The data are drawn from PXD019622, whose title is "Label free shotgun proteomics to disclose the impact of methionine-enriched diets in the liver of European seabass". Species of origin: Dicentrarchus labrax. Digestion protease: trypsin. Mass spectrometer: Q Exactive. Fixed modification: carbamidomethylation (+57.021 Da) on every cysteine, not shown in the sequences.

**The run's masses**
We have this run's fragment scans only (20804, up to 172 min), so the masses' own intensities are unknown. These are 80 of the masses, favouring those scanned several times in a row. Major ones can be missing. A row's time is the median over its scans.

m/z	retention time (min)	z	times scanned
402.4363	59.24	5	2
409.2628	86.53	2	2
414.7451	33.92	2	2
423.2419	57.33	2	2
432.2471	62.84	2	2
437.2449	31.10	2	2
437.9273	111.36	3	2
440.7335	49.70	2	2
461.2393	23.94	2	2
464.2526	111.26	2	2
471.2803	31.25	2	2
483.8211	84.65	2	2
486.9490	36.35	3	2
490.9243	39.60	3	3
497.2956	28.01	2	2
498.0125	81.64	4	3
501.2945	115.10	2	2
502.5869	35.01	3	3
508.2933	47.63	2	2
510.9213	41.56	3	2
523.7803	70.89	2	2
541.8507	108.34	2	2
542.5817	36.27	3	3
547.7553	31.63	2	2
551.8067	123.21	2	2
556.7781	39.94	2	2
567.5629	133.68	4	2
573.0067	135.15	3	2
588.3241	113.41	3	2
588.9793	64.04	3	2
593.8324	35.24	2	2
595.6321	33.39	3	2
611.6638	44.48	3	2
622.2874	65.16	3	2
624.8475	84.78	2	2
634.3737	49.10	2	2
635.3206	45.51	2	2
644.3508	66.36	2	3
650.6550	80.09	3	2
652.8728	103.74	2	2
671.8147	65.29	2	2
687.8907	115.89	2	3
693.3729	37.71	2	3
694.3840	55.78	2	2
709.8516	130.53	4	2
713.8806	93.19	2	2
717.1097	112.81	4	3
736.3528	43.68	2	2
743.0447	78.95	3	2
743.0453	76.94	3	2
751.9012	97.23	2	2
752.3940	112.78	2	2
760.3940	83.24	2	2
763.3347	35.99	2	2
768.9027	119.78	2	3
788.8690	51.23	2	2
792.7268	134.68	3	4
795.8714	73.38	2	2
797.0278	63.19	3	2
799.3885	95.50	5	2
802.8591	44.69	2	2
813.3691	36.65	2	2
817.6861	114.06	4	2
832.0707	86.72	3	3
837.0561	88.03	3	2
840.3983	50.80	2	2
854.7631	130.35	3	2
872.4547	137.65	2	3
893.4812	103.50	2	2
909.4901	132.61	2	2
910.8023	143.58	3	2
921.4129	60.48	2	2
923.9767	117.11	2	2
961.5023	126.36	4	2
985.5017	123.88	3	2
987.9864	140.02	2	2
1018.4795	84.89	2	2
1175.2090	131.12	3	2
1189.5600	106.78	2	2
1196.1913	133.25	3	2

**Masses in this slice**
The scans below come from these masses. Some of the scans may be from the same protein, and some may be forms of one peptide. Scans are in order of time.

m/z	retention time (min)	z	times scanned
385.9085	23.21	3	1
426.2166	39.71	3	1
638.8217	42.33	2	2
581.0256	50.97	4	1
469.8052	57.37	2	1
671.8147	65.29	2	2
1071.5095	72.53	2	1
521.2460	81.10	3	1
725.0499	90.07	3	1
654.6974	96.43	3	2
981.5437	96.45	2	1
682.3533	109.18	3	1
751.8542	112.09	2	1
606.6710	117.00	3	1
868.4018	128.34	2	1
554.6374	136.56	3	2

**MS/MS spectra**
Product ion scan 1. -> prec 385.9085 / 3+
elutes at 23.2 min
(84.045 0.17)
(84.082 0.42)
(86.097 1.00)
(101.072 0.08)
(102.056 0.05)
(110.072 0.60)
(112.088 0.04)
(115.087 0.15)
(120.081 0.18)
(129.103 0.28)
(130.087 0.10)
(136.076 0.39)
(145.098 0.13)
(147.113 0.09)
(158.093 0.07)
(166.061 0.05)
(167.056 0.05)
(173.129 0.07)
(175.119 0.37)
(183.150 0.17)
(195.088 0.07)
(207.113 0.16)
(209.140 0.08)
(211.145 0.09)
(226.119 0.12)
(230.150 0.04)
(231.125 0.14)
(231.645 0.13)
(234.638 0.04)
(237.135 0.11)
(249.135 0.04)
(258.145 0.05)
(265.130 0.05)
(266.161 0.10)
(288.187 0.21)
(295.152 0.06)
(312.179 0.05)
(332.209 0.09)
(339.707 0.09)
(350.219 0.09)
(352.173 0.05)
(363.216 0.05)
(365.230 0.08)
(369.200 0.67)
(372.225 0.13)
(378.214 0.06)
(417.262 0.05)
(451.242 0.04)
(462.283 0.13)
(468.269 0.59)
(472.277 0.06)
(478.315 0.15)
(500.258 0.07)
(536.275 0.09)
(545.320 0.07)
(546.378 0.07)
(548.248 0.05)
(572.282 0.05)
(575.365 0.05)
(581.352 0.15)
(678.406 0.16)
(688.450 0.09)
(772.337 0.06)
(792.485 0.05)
Putative peptide: KHVIPLVGHR (confidence 99%)
From: Protein disulfide-isomerase A4 (PDIA4, E6ZII6)
Peak identities: {"84.082": "imm. K-NH3", "86.097": "imm. L/I", "110.072": "imm. H", "112.088": "imm. R-NH3", "158.093": "y1-NH3+", "175.119": "y1+", "183.150": "int. IP-CO", "195.088": "int. GH", "209.140": "int. HV-CO", "211.145": "int. IP", "234.638": "y4++", "237.135": "int. HV", "249.135": "b2-NH3+", "266.161": "b2+", "288.187": "b5++", "295.152": "y2-NH3+", "312.179": "y2+", "339.707": "y6++", "350.219": "int. HVI", "352.173": "y3-NH3+", "365.230": "b3+", "369.200": "y3+", "451.242": "y4-NH3+", "468.269": "y4+", "478.315": "b4+", "575.365": "b5+", "581.352": "y5+", "678.406": "y6+", "688.450": "b6+"}

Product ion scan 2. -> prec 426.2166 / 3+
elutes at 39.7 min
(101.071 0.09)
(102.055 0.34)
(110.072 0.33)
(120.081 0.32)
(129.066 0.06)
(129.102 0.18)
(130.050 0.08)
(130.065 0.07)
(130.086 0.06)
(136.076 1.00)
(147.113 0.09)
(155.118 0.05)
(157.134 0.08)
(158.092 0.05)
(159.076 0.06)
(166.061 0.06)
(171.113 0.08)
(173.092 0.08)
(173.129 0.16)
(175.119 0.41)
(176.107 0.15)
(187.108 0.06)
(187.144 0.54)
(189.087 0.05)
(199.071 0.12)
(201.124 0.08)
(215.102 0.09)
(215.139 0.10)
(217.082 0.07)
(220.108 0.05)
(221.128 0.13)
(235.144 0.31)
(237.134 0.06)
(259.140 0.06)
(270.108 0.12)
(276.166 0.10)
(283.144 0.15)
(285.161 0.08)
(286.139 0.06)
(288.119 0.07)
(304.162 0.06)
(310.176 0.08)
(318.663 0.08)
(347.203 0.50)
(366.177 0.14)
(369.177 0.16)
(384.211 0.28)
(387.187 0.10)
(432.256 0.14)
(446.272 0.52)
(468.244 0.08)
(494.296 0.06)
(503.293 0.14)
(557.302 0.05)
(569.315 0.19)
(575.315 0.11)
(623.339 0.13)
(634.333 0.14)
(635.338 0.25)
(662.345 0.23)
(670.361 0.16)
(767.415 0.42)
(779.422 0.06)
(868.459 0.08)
Putative peptide: VDATVESEVATR (confidence 99%)
From: Protein disulfide-isomerase A4 (PDIA4, E6ZII6)
Peak identities: {"102.055": "imm. E", "158.092": "y1-NH3+", "175.119": "y1+", "187.108": "a2+", "215.102": "b2+", "259.140": "y2-NH3+", "270.108": "int. DAT-H2O", "276.166": "y2+", "286.139": "b3+", "288.119": "int. DAT", "347.203": "y3+", "369.177": "b4-H2O+", "387.187": "b4+", "446.272": "y4+", "468.244": "b5-H2O+", "557.302": "y5-H2O+", "575.315": "y5+", "662.345": "y6+"}
Likely co-fragmented peptide: VYFTPTHSGLR (3+), giving y4+ 432.256, y5+ 569.315, y6+ 670.361, y7+ 767.415, y8+ 868.459

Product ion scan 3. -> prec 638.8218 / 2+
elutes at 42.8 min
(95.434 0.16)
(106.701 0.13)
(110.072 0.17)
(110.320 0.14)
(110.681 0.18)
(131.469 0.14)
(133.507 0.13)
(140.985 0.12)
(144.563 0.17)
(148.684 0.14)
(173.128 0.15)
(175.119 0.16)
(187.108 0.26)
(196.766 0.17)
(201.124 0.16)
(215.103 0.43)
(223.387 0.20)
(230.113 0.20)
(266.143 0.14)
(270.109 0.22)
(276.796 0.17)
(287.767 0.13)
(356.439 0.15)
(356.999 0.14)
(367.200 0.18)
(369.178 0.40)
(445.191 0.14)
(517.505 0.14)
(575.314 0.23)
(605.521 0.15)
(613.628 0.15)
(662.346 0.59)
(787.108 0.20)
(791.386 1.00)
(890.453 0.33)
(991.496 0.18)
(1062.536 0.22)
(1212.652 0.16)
Same neutral mass as scan 2, at another charge, but 3 min later. Recurring here: scan 2's b2+, y1+, y5+ and y6+.
Putative peptide: VDATVESEVATR (confidence 99%)
From: Protein disulfide-isomerase A4 (PDIA4, E6ZII6)
Peak identities: {"173.128": "int. TV-CO", "175.119": "y1+", "187.108": "a2+", "201.124": "int. TV", "215.103": "b2+", "369.178": "b4-H2O+", "445.191": "int. VESE", "575.314": "y5+", "662.346": "y6+", "791.386": "y7+", "890.453": "y8+", "991.496": "y9+", "1062.536": "y10+"}

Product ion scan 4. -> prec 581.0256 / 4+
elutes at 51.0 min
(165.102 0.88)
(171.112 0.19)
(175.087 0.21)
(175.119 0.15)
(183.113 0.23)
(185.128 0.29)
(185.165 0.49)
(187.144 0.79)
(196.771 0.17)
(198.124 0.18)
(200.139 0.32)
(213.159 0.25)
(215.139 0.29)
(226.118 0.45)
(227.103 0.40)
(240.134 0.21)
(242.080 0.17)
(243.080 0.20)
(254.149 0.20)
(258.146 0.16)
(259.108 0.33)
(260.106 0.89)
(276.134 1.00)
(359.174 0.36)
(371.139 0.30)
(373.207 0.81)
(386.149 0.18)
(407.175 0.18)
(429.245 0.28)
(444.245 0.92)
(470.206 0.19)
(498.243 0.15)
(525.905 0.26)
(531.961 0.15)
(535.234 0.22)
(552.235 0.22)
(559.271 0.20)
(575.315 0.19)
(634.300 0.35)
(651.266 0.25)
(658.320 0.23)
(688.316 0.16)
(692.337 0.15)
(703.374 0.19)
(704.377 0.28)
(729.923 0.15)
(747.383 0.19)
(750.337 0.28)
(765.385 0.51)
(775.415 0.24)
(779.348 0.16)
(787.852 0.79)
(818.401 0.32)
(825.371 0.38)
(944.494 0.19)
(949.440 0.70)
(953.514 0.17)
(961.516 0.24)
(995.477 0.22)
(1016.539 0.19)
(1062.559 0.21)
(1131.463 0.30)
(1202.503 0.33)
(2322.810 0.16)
Putative peptide: FQMQVLPQCGHAVHEDAPEK (confidence 99%)
From: Protein phosphatase methylesterase 1 (ppme1, A0A8C4IGE2)
Peak identities: {"258.146": "y2-H2O+", "259.108": "b2-NH3+", "276.134": "b2+", "359.174": "int. MQV", "373.207": "y3+", "386.149": "int. PQC", "407.175": "b3+", "444.245": "y4+", "498.243": "y9++", "535.234": "b4+", "559.271": "y5+", "634.300": "b5+", "651.266": "int. PQCGHA", "688.316": "y6+", "747.383": "b6+", "787.852": "y14++", "825.371": "y7+", "949.440": "y17-NH3++", "995.477": "y9+"}

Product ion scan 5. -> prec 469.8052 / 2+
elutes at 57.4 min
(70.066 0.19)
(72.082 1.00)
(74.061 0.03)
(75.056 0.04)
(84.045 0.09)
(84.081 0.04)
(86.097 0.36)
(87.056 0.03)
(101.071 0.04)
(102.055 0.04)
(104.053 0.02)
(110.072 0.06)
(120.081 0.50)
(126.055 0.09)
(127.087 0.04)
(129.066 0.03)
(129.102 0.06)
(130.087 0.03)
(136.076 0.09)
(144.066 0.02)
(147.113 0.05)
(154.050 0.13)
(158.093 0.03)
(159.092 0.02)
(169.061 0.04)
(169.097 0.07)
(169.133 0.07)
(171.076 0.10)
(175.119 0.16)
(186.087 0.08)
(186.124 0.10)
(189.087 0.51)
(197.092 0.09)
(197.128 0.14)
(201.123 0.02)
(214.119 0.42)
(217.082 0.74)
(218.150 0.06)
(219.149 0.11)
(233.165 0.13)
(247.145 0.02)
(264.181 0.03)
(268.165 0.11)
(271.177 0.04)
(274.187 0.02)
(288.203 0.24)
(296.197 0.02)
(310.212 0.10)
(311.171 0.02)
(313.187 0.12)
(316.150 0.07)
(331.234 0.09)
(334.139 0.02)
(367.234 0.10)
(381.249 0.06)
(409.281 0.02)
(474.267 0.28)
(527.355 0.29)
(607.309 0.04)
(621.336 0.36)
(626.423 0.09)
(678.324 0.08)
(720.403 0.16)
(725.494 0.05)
Putative peptide: VNVVPVIAK (confidence 99%)
From: Septin (septin2, A0A8C4DQM8)
Peak identities: {"70.066": "imm. P", "72.082": "imm. V", "84.081": "imm. K-NH3", "86.097": "imm. L/I", "87.056": "imm. N", "129.102": "y1-H2O+", "130.087": "y1-NH3+", "147.113": "y1+", "186.124": "a2+", "197.092": "b2-NH3+", "201.123": "y2-NH3+", "214.119": "b2+", "218.150": "y2+", "264.181": "y5++", "296.197": "int. VVP", "310.212": "int. PVI", "313.187": "b3+", "331.234": "y3+", "381.249": "int. PVIA", "409.281": "int. VPVI", "527.355": "y5+", "626.423": "y6+", "725.494": "y7+"}

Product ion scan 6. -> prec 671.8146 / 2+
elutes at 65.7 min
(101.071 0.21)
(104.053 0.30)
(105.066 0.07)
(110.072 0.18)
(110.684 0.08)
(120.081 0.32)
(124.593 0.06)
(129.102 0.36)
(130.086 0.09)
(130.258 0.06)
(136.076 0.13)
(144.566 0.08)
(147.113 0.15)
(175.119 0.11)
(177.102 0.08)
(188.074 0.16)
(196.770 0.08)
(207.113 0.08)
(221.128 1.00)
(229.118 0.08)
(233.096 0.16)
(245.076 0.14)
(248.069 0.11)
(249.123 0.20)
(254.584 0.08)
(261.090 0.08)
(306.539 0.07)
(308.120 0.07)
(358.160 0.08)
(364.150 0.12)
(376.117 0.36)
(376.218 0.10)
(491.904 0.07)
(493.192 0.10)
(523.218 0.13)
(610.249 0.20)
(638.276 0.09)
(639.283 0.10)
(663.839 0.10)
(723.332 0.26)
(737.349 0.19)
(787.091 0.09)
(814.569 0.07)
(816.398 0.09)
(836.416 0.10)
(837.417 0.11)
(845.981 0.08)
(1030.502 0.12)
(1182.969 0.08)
Putative peptide: TFDEIVM[Oxidation]DTQK (confidence 99%)
From: Protein disulfide-isomerase A4 (PDIA4, E6ZII6)
Peak identities: {"101.071": "imm. Q", "104.053": "imm. M", "120.081": "imm. F", "129.102": "y1-H2O+", "130.086": "y1-NH3+", "147.113": "y1+", "221.128": "a2+", "249.123": "b2+", "358.160": "int. DEI", "364.150": "b3+", "376.218": "y3+", "493.192": "b4+", "638.276": "y5+", "737.349": "y6+", "1030.502": "y9-CH4SO+"}

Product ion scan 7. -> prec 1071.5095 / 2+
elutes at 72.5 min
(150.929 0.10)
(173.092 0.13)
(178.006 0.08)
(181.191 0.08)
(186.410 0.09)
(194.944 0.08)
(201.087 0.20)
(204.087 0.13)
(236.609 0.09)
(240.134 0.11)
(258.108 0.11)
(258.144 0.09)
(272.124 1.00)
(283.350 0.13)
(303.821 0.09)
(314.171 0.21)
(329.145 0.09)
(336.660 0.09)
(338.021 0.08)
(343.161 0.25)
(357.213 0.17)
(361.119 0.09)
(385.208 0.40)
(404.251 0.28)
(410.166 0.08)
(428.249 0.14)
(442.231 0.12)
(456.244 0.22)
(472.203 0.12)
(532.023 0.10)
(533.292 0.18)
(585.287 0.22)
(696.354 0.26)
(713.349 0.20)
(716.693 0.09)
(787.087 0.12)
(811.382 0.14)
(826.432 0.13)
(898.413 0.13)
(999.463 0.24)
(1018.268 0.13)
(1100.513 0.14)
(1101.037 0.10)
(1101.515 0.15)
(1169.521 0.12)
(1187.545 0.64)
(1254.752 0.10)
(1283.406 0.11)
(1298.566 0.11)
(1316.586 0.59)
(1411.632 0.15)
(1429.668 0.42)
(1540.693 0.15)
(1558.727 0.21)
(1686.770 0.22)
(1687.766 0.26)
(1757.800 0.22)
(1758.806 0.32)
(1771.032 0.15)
Putative peptide: AAEIAEQLESTTSDYEKEK (confidence 99%)
From: 60 kDa heat shock protein, mitochondrial (hspd1, A0A8P4KN40)
Peak identities: {"173.092": "int. AE-CO", "201.087": "int. AE", "258.108": "int. EQ", "258.144": "y2-H2O+", "272.124": "b3+", "314.171": "int. AEI", "329.145": "int. AEQ", "357.213": "a4+", "385.208": "b4+", "404.251": "y3+", "428.249": "a5+", "442.231": "int. IAEQ", "456.244": "b5+", "533.292": "y4+", "585.287": "b6+", "696.354": "y5+", "713.349": "b7+", "811.382": "y6+", "826.432": "b8+", "898.413": "y7+", "999.463": "y8+", "1100.513": "y9+", "1101.515": "y9+ iso1", "1169.521": "y10-H2O+", "1187.545": "y10+", "1298.566": "y11-H2O+", "1316.586": "y11+", "1429.668": "y12+", "1540.693": "y13-NH3+", "1686.770": "y14+", "1687.766": "y14+ iso1", "1757.800": "y15+", "1758.806": "y15+ iso1"}

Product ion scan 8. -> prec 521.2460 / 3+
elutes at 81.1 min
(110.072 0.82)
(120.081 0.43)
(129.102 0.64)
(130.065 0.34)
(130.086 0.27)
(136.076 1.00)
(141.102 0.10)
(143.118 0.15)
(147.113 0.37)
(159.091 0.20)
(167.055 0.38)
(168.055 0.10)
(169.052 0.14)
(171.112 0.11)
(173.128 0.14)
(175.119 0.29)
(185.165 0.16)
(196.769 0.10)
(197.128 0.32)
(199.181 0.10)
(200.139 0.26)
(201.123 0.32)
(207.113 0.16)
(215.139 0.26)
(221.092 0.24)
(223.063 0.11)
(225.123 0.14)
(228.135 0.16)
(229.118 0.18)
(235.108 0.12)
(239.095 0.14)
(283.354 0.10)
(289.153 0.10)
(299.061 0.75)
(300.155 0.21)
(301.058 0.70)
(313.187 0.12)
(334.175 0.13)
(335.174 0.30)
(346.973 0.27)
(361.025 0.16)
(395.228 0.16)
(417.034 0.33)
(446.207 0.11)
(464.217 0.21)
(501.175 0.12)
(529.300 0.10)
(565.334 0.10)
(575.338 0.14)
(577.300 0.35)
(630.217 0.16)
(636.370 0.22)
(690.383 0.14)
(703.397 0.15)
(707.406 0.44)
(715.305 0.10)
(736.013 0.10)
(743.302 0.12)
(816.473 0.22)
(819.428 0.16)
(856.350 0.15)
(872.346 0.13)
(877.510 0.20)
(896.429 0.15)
Putative peptide: TM[Oxidation]HDELEIIEGMK (confidence 99%)
From: 60 kDa heat shock protein, mitochondrial (hspd1, A0A8P4KN40)
Peak identities: {"110.072": "imm. H", "129.102": "y1-H2O+", "130.086": "y1-NH3+", "147.113": "y1+", "221.092": "a2+", "289.153": "y5++", "300.155": "int. IEG", "335.174": "y3+", "446.207": "y4-H2O+", "464.217": "y4+", "501.175": "b4+", "577.300": "y5+", "630.217": "b5+", "690.383": "y6+", "715.305": "a6+", "743.302": "b6+", "819.428": "y7+", "872.346": "b7+"}

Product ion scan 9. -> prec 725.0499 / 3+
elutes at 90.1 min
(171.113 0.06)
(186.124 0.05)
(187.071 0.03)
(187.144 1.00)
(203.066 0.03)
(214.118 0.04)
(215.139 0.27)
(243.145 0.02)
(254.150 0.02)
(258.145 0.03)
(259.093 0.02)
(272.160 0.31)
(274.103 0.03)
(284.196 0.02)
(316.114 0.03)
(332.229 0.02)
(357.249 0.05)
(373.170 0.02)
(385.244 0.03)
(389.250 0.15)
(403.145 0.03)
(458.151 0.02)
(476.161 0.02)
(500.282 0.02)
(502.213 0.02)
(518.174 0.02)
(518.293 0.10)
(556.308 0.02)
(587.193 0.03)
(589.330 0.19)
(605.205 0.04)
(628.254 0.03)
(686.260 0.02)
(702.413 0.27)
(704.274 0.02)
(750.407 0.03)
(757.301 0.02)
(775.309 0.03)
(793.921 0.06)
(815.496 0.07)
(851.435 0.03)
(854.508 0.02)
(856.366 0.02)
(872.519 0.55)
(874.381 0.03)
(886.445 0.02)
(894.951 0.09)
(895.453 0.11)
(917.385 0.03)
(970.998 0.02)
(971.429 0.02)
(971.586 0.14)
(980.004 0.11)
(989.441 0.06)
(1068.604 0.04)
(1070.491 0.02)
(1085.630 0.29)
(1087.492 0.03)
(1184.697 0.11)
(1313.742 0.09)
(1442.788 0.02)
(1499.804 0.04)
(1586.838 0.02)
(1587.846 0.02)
Putative peptide: TLGLSDSGEEVNVGILAEGGKK (confidence 99%)
From: Protein disulfide-isomerase A4 (PDIA4, E6ZII6)
Peak identities: {"171.113": "int. LG", "186.124": "int. GK", "187.071": "int. GE", "187.144": "a2+", "203.066": "int. SD", "214.118": "int. VN", "215.139": "b2+", "243.145": "int. GGK", "254.150": "b3-H2O+", "258.145": "int. GLS", "259.093": "int. EE", "272.160": "b3+", "274.103": "int. SGE", "284.196": "int. LGL", "316.114": "int. GEE", "332.229": "y3+", "357.249": "a4+", "373.170": "int. GLSD", "385.244": "b4+", "389.250": "y4+", "403.145": "int. SGEE", "500.282": "y5-H2O+", "518.293": "y5+", "589.330": "y6+", "702.413": "y7+", "750.407": "y15++", "793.921": "y16++", "815.496": "y8+", "851.435": "y17++", "854.508": "y9-H2O+", "872.519": "y9+", "886.445": "y18-NH3++", "894.951": "y18++", "895.453": "y18++ iso1", "970.998": "y20-H2O++", "971.429": "b10-H2O+", "971.586": "y10+", "980.004": "y20++", "989.441": "b10+", "1068.604": "y11-NH3+", "1070.491": "b11-H2O+", "1085.630": "y11+", "1184.697": "y12+", "1313.742": "y13+", "1442.788": "y14+", "1499.804": "y15+", "1586.838": "y16+", "1587.846": "y16+ iso1"}

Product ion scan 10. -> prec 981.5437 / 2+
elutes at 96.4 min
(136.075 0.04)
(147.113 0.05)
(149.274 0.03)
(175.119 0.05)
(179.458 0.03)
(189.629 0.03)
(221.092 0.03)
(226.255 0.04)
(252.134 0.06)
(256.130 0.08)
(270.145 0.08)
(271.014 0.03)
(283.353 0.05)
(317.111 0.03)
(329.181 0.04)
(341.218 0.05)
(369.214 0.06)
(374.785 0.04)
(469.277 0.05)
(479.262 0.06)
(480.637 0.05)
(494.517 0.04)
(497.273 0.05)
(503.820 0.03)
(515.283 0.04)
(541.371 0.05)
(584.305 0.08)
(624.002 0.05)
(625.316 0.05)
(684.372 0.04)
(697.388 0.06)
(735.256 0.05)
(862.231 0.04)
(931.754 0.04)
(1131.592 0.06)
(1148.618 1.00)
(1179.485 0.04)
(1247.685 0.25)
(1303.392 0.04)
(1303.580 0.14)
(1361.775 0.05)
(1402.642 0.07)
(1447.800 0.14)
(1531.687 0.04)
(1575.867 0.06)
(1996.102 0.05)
Putative peptide: ISSVQSIVPALEIANQHR (confidence 90%)
From: 60 kDa heat shock protein, mitochondrial (hspd1, A0A8P4KN40)
Peak identities: {"175.119": "y1+", "270.145": "b3-H2O+", "329.181": "int. QSI", "369.214": "b4-H2O+", "497.273": "b5-H2O+", "515.283": "b5+", "584.305": "b6-H2O+", "625.316": "y5+", "697.388": "b7-H2O+", "1131.592": "y10-NH3+", "1148.618": "y10+", "1247.685": "y11+", "1447.800": "y13+", "1575.867": "y14+"}

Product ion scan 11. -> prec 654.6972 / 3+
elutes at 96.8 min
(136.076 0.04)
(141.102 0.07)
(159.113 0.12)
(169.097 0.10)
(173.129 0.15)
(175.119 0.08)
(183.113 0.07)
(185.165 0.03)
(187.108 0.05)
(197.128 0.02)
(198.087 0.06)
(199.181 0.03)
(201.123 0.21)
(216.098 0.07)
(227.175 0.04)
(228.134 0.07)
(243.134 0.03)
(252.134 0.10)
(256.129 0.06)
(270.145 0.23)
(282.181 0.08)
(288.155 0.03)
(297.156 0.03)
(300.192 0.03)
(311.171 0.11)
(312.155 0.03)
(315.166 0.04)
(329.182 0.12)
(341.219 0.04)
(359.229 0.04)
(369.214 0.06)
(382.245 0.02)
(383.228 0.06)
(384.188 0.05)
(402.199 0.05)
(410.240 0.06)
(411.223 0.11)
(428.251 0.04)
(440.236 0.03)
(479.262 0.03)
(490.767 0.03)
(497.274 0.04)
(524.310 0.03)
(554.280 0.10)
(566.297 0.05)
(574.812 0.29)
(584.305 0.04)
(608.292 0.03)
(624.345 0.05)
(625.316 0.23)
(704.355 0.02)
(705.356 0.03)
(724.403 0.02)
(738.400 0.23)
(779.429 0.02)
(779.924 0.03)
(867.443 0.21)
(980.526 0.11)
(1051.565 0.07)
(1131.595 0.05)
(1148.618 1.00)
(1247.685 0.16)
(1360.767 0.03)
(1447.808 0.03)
The same neutral mass as scan 10, at another charge and at about the same time. Recurring here: scan 10's y1+, y5+, y10+, y11+ and y13+.
Putative peptide: ISSVQSIVPALEIANQHR (confidence 99%)
From: 60 kDa heat shock protein, mitochondrial (hspd1, A0A8P4KN40)
Peak identities: {"141.102": "int. PA-CO", "159.113": "int. SV-CO", "169.097": "int. PA", "173.129": "a2+", "175.119": "y1+", "183.113": "b2-H2O+", "187.108": "int. SV", "197.128": "int. VP", "198.087": "int. QS-H2O", "201.123": "b2+", "216.098": "int. QS", "228.134": "int. VQ", "243.134": "int. LE", "270.145": "b3-H2O+", "282.181": "int. PAL", "288.155": "b3+", "297.156": "int. SVQ-H2O", "300.192": "int. SIV", "311.171": "int. QSI-H2O", "315.166": "int. SVQ", "329.182": "int. QSI", "369.214": "b4-H2O+", "402.199": "int. SSVQ", "411.223": "int. PALE", "428.251": "int. VQSI", "440.236": "y3+", "490.767": "y8++", "497.274": "b5-H2O+", "524.310": "int. PALEI", "554.280": "y4+", "566.297": "y10-NH3++", "574.812": "y10++", "584.305": "b6-H2O+", "608.292": "y5-NH3+", "624.345": "y11++", "625.316": "y5+", "724.403": "y13++", "738.400": "y6+", "779.429": "y14-H2O++", "779.924": "y14-NH3++", "867.443": "y7+", "980.526": "y8+", "1051.565": "y9+", "1131.595": "y10-NH3+", "1148.618": "y10+", "1247.685": "y11+", "1360.767": "y12+", "1447.808": "y13+"}

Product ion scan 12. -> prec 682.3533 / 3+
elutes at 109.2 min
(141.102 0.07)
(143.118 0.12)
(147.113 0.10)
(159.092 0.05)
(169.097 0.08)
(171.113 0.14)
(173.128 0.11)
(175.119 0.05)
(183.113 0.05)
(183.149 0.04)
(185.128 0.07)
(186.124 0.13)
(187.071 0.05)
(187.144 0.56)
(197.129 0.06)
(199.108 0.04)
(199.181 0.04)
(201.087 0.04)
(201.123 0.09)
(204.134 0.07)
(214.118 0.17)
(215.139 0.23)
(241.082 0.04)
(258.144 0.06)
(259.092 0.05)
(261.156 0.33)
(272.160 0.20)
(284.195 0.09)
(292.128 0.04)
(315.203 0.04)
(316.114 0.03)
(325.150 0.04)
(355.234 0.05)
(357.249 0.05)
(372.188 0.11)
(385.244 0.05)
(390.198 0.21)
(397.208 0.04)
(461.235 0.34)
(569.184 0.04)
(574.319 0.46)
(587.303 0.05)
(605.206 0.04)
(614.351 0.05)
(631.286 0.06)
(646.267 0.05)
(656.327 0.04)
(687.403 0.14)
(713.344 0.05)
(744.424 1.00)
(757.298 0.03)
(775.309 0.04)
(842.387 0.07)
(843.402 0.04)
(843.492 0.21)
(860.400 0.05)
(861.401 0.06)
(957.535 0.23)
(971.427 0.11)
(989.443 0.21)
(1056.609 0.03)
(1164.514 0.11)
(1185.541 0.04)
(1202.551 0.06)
Relative to scan 9, the neutral mass is about 128.09 Da lighter. Shared peaks include scan 9's b2+, b3+, b4+ and b10+. Moved by the same mass: scan 9's y3+ to 204.134 (y2+ here), y4+ to 261.156 (y3+ here), y5+ to 390.198 (y4+ here), y6+ to 461.235 (y5+ here), y7+ to 574.319 (y6+ here).
Putative peptide: TLGLSDSGEEVNVGILAEGGK (confidence 99%)
From: Protein disulfide-isomerase A4 (PDIA4, E6ZII6)
Peak identities: {"143.118": "int. LG-CO", "147.113": "y1+", "171.113": "int. LG", "173.128": "int. LS-CO", "183.113": "int. LS-H2O", "185.128": "int. LA", "186.124": "y2-H2O+", "187.071": "int. GE", "187.144": "a2+", "197.129": "b2-H2O+", "201.087": "int. AE", "201.123": "int. LS", "204.134": "y2+", "214.118": "int. VN", "215.139": "b2+", "241.082": "int. EE-H2O", "258.144": "int. GLS", "259.092": "int. EE", "261.156": "y3+", "272.160": "b3+", "284.195": "int. LGL", "316.114": "int. GEE", "355.234": "int. GILA", "357.249": "a4+", "372.188": "y4-H2O+", "385.244": "b4+", "390.198": "y4+", "461.235": "y5+", "574.319": "y6+", "587.303": "b6+", "656.327": "b7-H2O+", "687.403": "y7+", "713.344": "b8-H2O+", "744.424": "y8+", "842.387": "b9-H2O+", "843.492": "y9+", "860.400": "b9+", "957.535": "y10+", "971.427": "b10-H2O+", "989.443": "b10+", "1056.609": "y11+", "1202.551": "b12+"}

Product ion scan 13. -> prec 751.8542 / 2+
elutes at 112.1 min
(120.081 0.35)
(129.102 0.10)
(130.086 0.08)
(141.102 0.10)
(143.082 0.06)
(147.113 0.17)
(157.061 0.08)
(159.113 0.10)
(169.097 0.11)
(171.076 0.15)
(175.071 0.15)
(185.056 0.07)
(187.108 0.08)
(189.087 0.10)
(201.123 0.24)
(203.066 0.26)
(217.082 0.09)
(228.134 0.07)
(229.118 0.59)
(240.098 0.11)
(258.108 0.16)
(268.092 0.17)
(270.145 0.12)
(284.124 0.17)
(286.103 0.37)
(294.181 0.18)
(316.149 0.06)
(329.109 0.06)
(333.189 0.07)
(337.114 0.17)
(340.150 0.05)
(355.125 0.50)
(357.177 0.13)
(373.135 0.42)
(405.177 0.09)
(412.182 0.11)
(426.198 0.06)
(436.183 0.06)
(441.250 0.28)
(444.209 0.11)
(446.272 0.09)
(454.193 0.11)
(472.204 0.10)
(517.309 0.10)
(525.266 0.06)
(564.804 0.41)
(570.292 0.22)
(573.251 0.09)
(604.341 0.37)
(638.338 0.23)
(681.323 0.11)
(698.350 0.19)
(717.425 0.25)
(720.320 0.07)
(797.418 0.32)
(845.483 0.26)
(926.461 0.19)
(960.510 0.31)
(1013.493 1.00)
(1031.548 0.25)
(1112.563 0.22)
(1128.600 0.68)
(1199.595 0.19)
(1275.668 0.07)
Putative peptide: DSTSVSEVQEFFK (confidence 99%)
From: Protein disulfide-isomerase A4 (PDIA4, E6ZII6)
Peak identities: {"120.081": "imm. F", "129.102": "y1-H2O+", "130.086": "y1-NH3+", "147.113": "y1+", "175.071": "a2+", "185.056": "b2-H2O+", "203.066": "b2+", "286.103": "b3-H2O+", "294.181": "y2+", "316.149": "int. VSE", "357.177": "int. EVQ", "373.135": "b4-H2O+", "405.177": "int. QEF", "441.250": "y3+", "444.209": "int. SEVQ", "472.204": "b5-H2O+", "570.292": "y4+", "681.323": "y5-NH3+", "698.350": "y5+", "797.418": "y6+", "926.461": "y7+", "1013.493": "y8+", "1112.563": "y9+", "1199.595": "y10+"}

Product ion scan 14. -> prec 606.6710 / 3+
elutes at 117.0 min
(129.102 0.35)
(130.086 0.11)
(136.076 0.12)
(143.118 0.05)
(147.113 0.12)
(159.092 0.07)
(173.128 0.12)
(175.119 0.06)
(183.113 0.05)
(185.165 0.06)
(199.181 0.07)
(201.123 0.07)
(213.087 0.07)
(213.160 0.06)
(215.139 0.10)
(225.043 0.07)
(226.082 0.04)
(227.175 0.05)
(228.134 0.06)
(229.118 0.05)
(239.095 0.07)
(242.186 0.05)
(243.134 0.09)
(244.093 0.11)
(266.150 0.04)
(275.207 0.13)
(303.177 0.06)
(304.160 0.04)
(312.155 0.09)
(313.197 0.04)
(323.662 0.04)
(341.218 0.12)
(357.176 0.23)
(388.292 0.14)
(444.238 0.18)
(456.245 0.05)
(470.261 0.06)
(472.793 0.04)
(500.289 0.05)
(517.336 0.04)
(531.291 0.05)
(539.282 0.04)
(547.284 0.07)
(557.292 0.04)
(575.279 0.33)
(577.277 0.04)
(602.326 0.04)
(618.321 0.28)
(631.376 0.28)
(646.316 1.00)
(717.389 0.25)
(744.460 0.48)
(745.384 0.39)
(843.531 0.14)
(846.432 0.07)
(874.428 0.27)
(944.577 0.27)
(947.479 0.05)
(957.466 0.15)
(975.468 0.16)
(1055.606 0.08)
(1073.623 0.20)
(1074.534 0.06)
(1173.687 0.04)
Putative peptide: RGVMMAVETVINELKK (confidence 99%)
From: 60 kDa heat shock protein, mitochondrial (hspd1, A0A8P4KN40)
Peak identities: {"129.102": "y1-H2O+", "130.086": "y1-NH3+", "147.113": "y1+", "173.128": "int. TV-CO", "183.113": "int. TV-H2O", "185.165": "int. VI-CO", "201.123": "int. TV", "213.160": "int. VI", "215.139": "int. EL-CO", "226.082": "int. NE-H2O", "228.134": "int. IN", "229.118": "int. VE", "242.186": "int. LK", "243.134": "int. EL", "244.093": "int. NE", "275.207": "y2+", "313.197": "b3+", "323.662": "b6++", "357.176": "int. INE", "388.292": "y3+", "444.238": "b4+", "456.245": "int. VINE", "470.261": "int. INEL", "472.793": "y8++", "517.336": "y4+", "547.284": "a5+", "575.279": "b5+", "618.321": "a6+", "631.376": "y5+", "646.316": "b6+", "717.389": "a7+", "744.460": "y6+", "745.384": "b7+", "843.531": "y7+", "846.432": "a8+", "874.428": "b8+", "944.577": "y8+", "947.479": "a9+", "957.466": "b9-H2O+", "975.468": "b9+", "1055.606": "y9-H2O+", "1073.623": "y9+", "1074.534": "b10+"}

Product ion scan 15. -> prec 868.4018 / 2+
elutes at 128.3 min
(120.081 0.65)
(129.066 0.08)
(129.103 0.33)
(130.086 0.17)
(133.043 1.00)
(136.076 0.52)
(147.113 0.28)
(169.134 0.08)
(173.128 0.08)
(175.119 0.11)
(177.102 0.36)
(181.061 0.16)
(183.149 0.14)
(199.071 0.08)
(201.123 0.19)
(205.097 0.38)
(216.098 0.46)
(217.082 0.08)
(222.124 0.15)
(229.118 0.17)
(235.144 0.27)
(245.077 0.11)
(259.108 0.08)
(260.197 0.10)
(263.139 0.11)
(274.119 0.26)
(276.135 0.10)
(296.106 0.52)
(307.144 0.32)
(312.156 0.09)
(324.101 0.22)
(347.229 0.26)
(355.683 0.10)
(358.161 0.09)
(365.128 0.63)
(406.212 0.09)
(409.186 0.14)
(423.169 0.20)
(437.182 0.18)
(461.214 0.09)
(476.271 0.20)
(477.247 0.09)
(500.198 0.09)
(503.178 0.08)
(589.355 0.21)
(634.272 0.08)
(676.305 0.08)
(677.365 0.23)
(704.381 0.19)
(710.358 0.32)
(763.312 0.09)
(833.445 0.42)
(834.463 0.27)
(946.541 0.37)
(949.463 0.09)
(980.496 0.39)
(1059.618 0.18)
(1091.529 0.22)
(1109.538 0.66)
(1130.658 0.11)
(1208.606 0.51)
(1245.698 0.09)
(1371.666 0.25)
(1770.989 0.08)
Putative peptide: GFCYVEFEDLESLK (confidence 99%)
From: Eukaryotic translation initiation factor 4H (eif4h, A0A8P4KRR1)
Peak identities: {"120.081": "imm. F", "129.103": "y1-H2O+", "130.086": "y1-NH3+", "133.043": "imm. C(cam)", "136.076": "imm. Y", "147.113": "y1+", "173.128": "int. SL-CO", "177.102": "a2+", "199.071": "int. ES-H2O", "201.123": "int. SL", "205.097": "b2+", "217.082": "int. ES", "229.118": "int. VE", "235.144": "int. YV-CO", "245.077": "int. ED", "260.197": "y2+", "263.139": "int. YV", "296.106": "int. CY-CO", "324.101": "int. CY", "347.229": "y3+", "358.161": "int. EDL", "365.128": "b3+", "423.169": "int. CYV", "476.271": "y4+", "589.355": "y5+", "704.381": "y6+", "980.496": "y8+", "1091.529": "y9-H2O+", "1109.538": "y9+", "1208.606": "y10+", "1371.666": "y11+"}
Likely co-fragmented peptide: SQFGANAILGVSLAVCK (2+), giving b2+ 216.098, y2+ 307.144, y3+ 406.212, y4+ 477.247, b7+ 676.305, y6+ 677.365, y9+ 946.541, y10+ 1059.618, y11+ 1130.658

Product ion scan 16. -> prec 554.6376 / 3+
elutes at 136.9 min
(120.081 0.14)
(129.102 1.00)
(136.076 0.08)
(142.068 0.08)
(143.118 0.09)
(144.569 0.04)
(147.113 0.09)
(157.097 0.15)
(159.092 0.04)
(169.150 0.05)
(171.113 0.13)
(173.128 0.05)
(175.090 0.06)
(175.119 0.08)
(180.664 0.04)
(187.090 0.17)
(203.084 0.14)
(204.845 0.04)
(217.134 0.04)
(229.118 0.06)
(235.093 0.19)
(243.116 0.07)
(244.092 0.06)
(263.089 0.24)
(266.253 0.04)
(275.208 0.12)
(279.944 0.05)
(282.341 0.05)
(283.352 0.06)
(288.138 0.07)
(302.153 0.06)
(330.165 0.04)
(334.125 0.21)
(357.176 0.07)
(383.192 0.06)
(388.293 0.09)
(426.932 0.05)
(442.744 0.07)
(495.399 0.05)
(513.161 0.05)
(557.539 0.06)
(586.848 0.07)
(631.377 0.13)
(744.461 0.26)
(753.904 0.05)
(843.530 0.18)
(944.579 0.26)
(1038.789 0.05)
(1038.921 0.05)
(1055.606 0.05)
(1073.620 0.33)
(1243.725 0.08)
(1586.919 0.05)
Relative to scan 14, this peptide measures about 156.10 Da lighter. Recurring here: that scan's y1+, y2+, y3+, y5+, y6+, y7+, y8+ and y9+. Moved by the same mass: that scan's b3+ to 157.097 (b2+ here), b4+ to 288.138 (b3+ here).
Putative peptide: GVMMAVETVINELKK (confidence 99%)
From: 60 kDa heat shock protein, mitochondrial (hspd1, A0A8P4KN40)
Peak identities: {"129.102": "a2+", "143.118": "int. AV-CO", "147.113": "y1+", "157.097": "b2+", "171.113": "int. AV", "175.090": "int. MA-CO", "203.084": "int. MA", "229.118": "int. VE", "235.093": "int. MM-CO", "244.092": "int. NE", "263.089": "int. MM", "275.208": "y2+", "288.138": "b3+", "302.153": "int. MAV", "330.165": "int. VET", "334.125": "int. MMA", "357.176": "int. INE", "388.293": "y3+", "586.848": "y10++", "631.377": "y5+", "744.461": "y6+", "843.530": "y7+", "944.579": "y8+", "1055.606": "y9-H2O+", "1073.620": "y9+", "1243.725": "y11+"}

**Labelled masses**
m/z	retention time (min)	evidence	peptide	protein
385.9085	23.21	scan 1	KHVIPLVGHR	PDIA4
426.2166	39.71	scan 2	VDATVESEVATR	PDIA4
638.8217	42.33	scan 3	VDATVESEVATR	PDIA4
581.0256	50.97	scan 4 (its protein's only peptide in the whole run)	FQMQVLPQCGHAVHEDAPEK	ppme1 (rests on one peptide)
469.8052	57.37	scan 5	VNVVPVIAK	septin2
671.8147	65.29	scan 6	TFDEIVM[Oxidation]DTQK	PDIA4
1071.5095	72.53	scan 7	AAEIAEQLESTTSDYEKEK	hspd1
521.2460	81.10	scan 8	TM[Oxidation]HDELEIIEGMK	hspd1
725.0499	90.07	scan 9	TLGLSDSGEEVNVGILAEGGKK	PDIA4
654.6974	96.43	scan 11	ISSVQSIVPALEIANQHR	hspd1
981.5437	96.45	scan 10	ISSVQSIVPALEIANQHR	hspd1
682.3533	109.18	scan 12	TLGLSDSGEEVNVGILAEGGK	PDIA4
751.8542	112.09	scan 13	DSTSVSEVQEFFK	PDIA4
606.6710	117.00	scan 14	RGVMMAVETVINELKK	hspd1
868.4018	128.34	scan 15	GFCYVEFEDLESLK	eif4h
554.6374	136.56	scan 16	GVMMAVETVINELKK	hspd1

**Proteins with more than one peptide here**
- Scans 1, 2, 3, 6, 9, 12 and 13: 6 peptides of Protein disulfide-isomerase A4 (PDIA4, E6ZII6). These scans cover residues 233-244, 376-398, 462-483 and 532-542 of its 643 residues.
- Scans 7, 8, 10, 11, 14 and 16: 5 peptides of 60 kDa heat shock protein, mitochondrial (hspd1, A0A8P4KN40). These scans cover residues 142-157, 206-218, 251-268 and 371-389 of its 579 residues.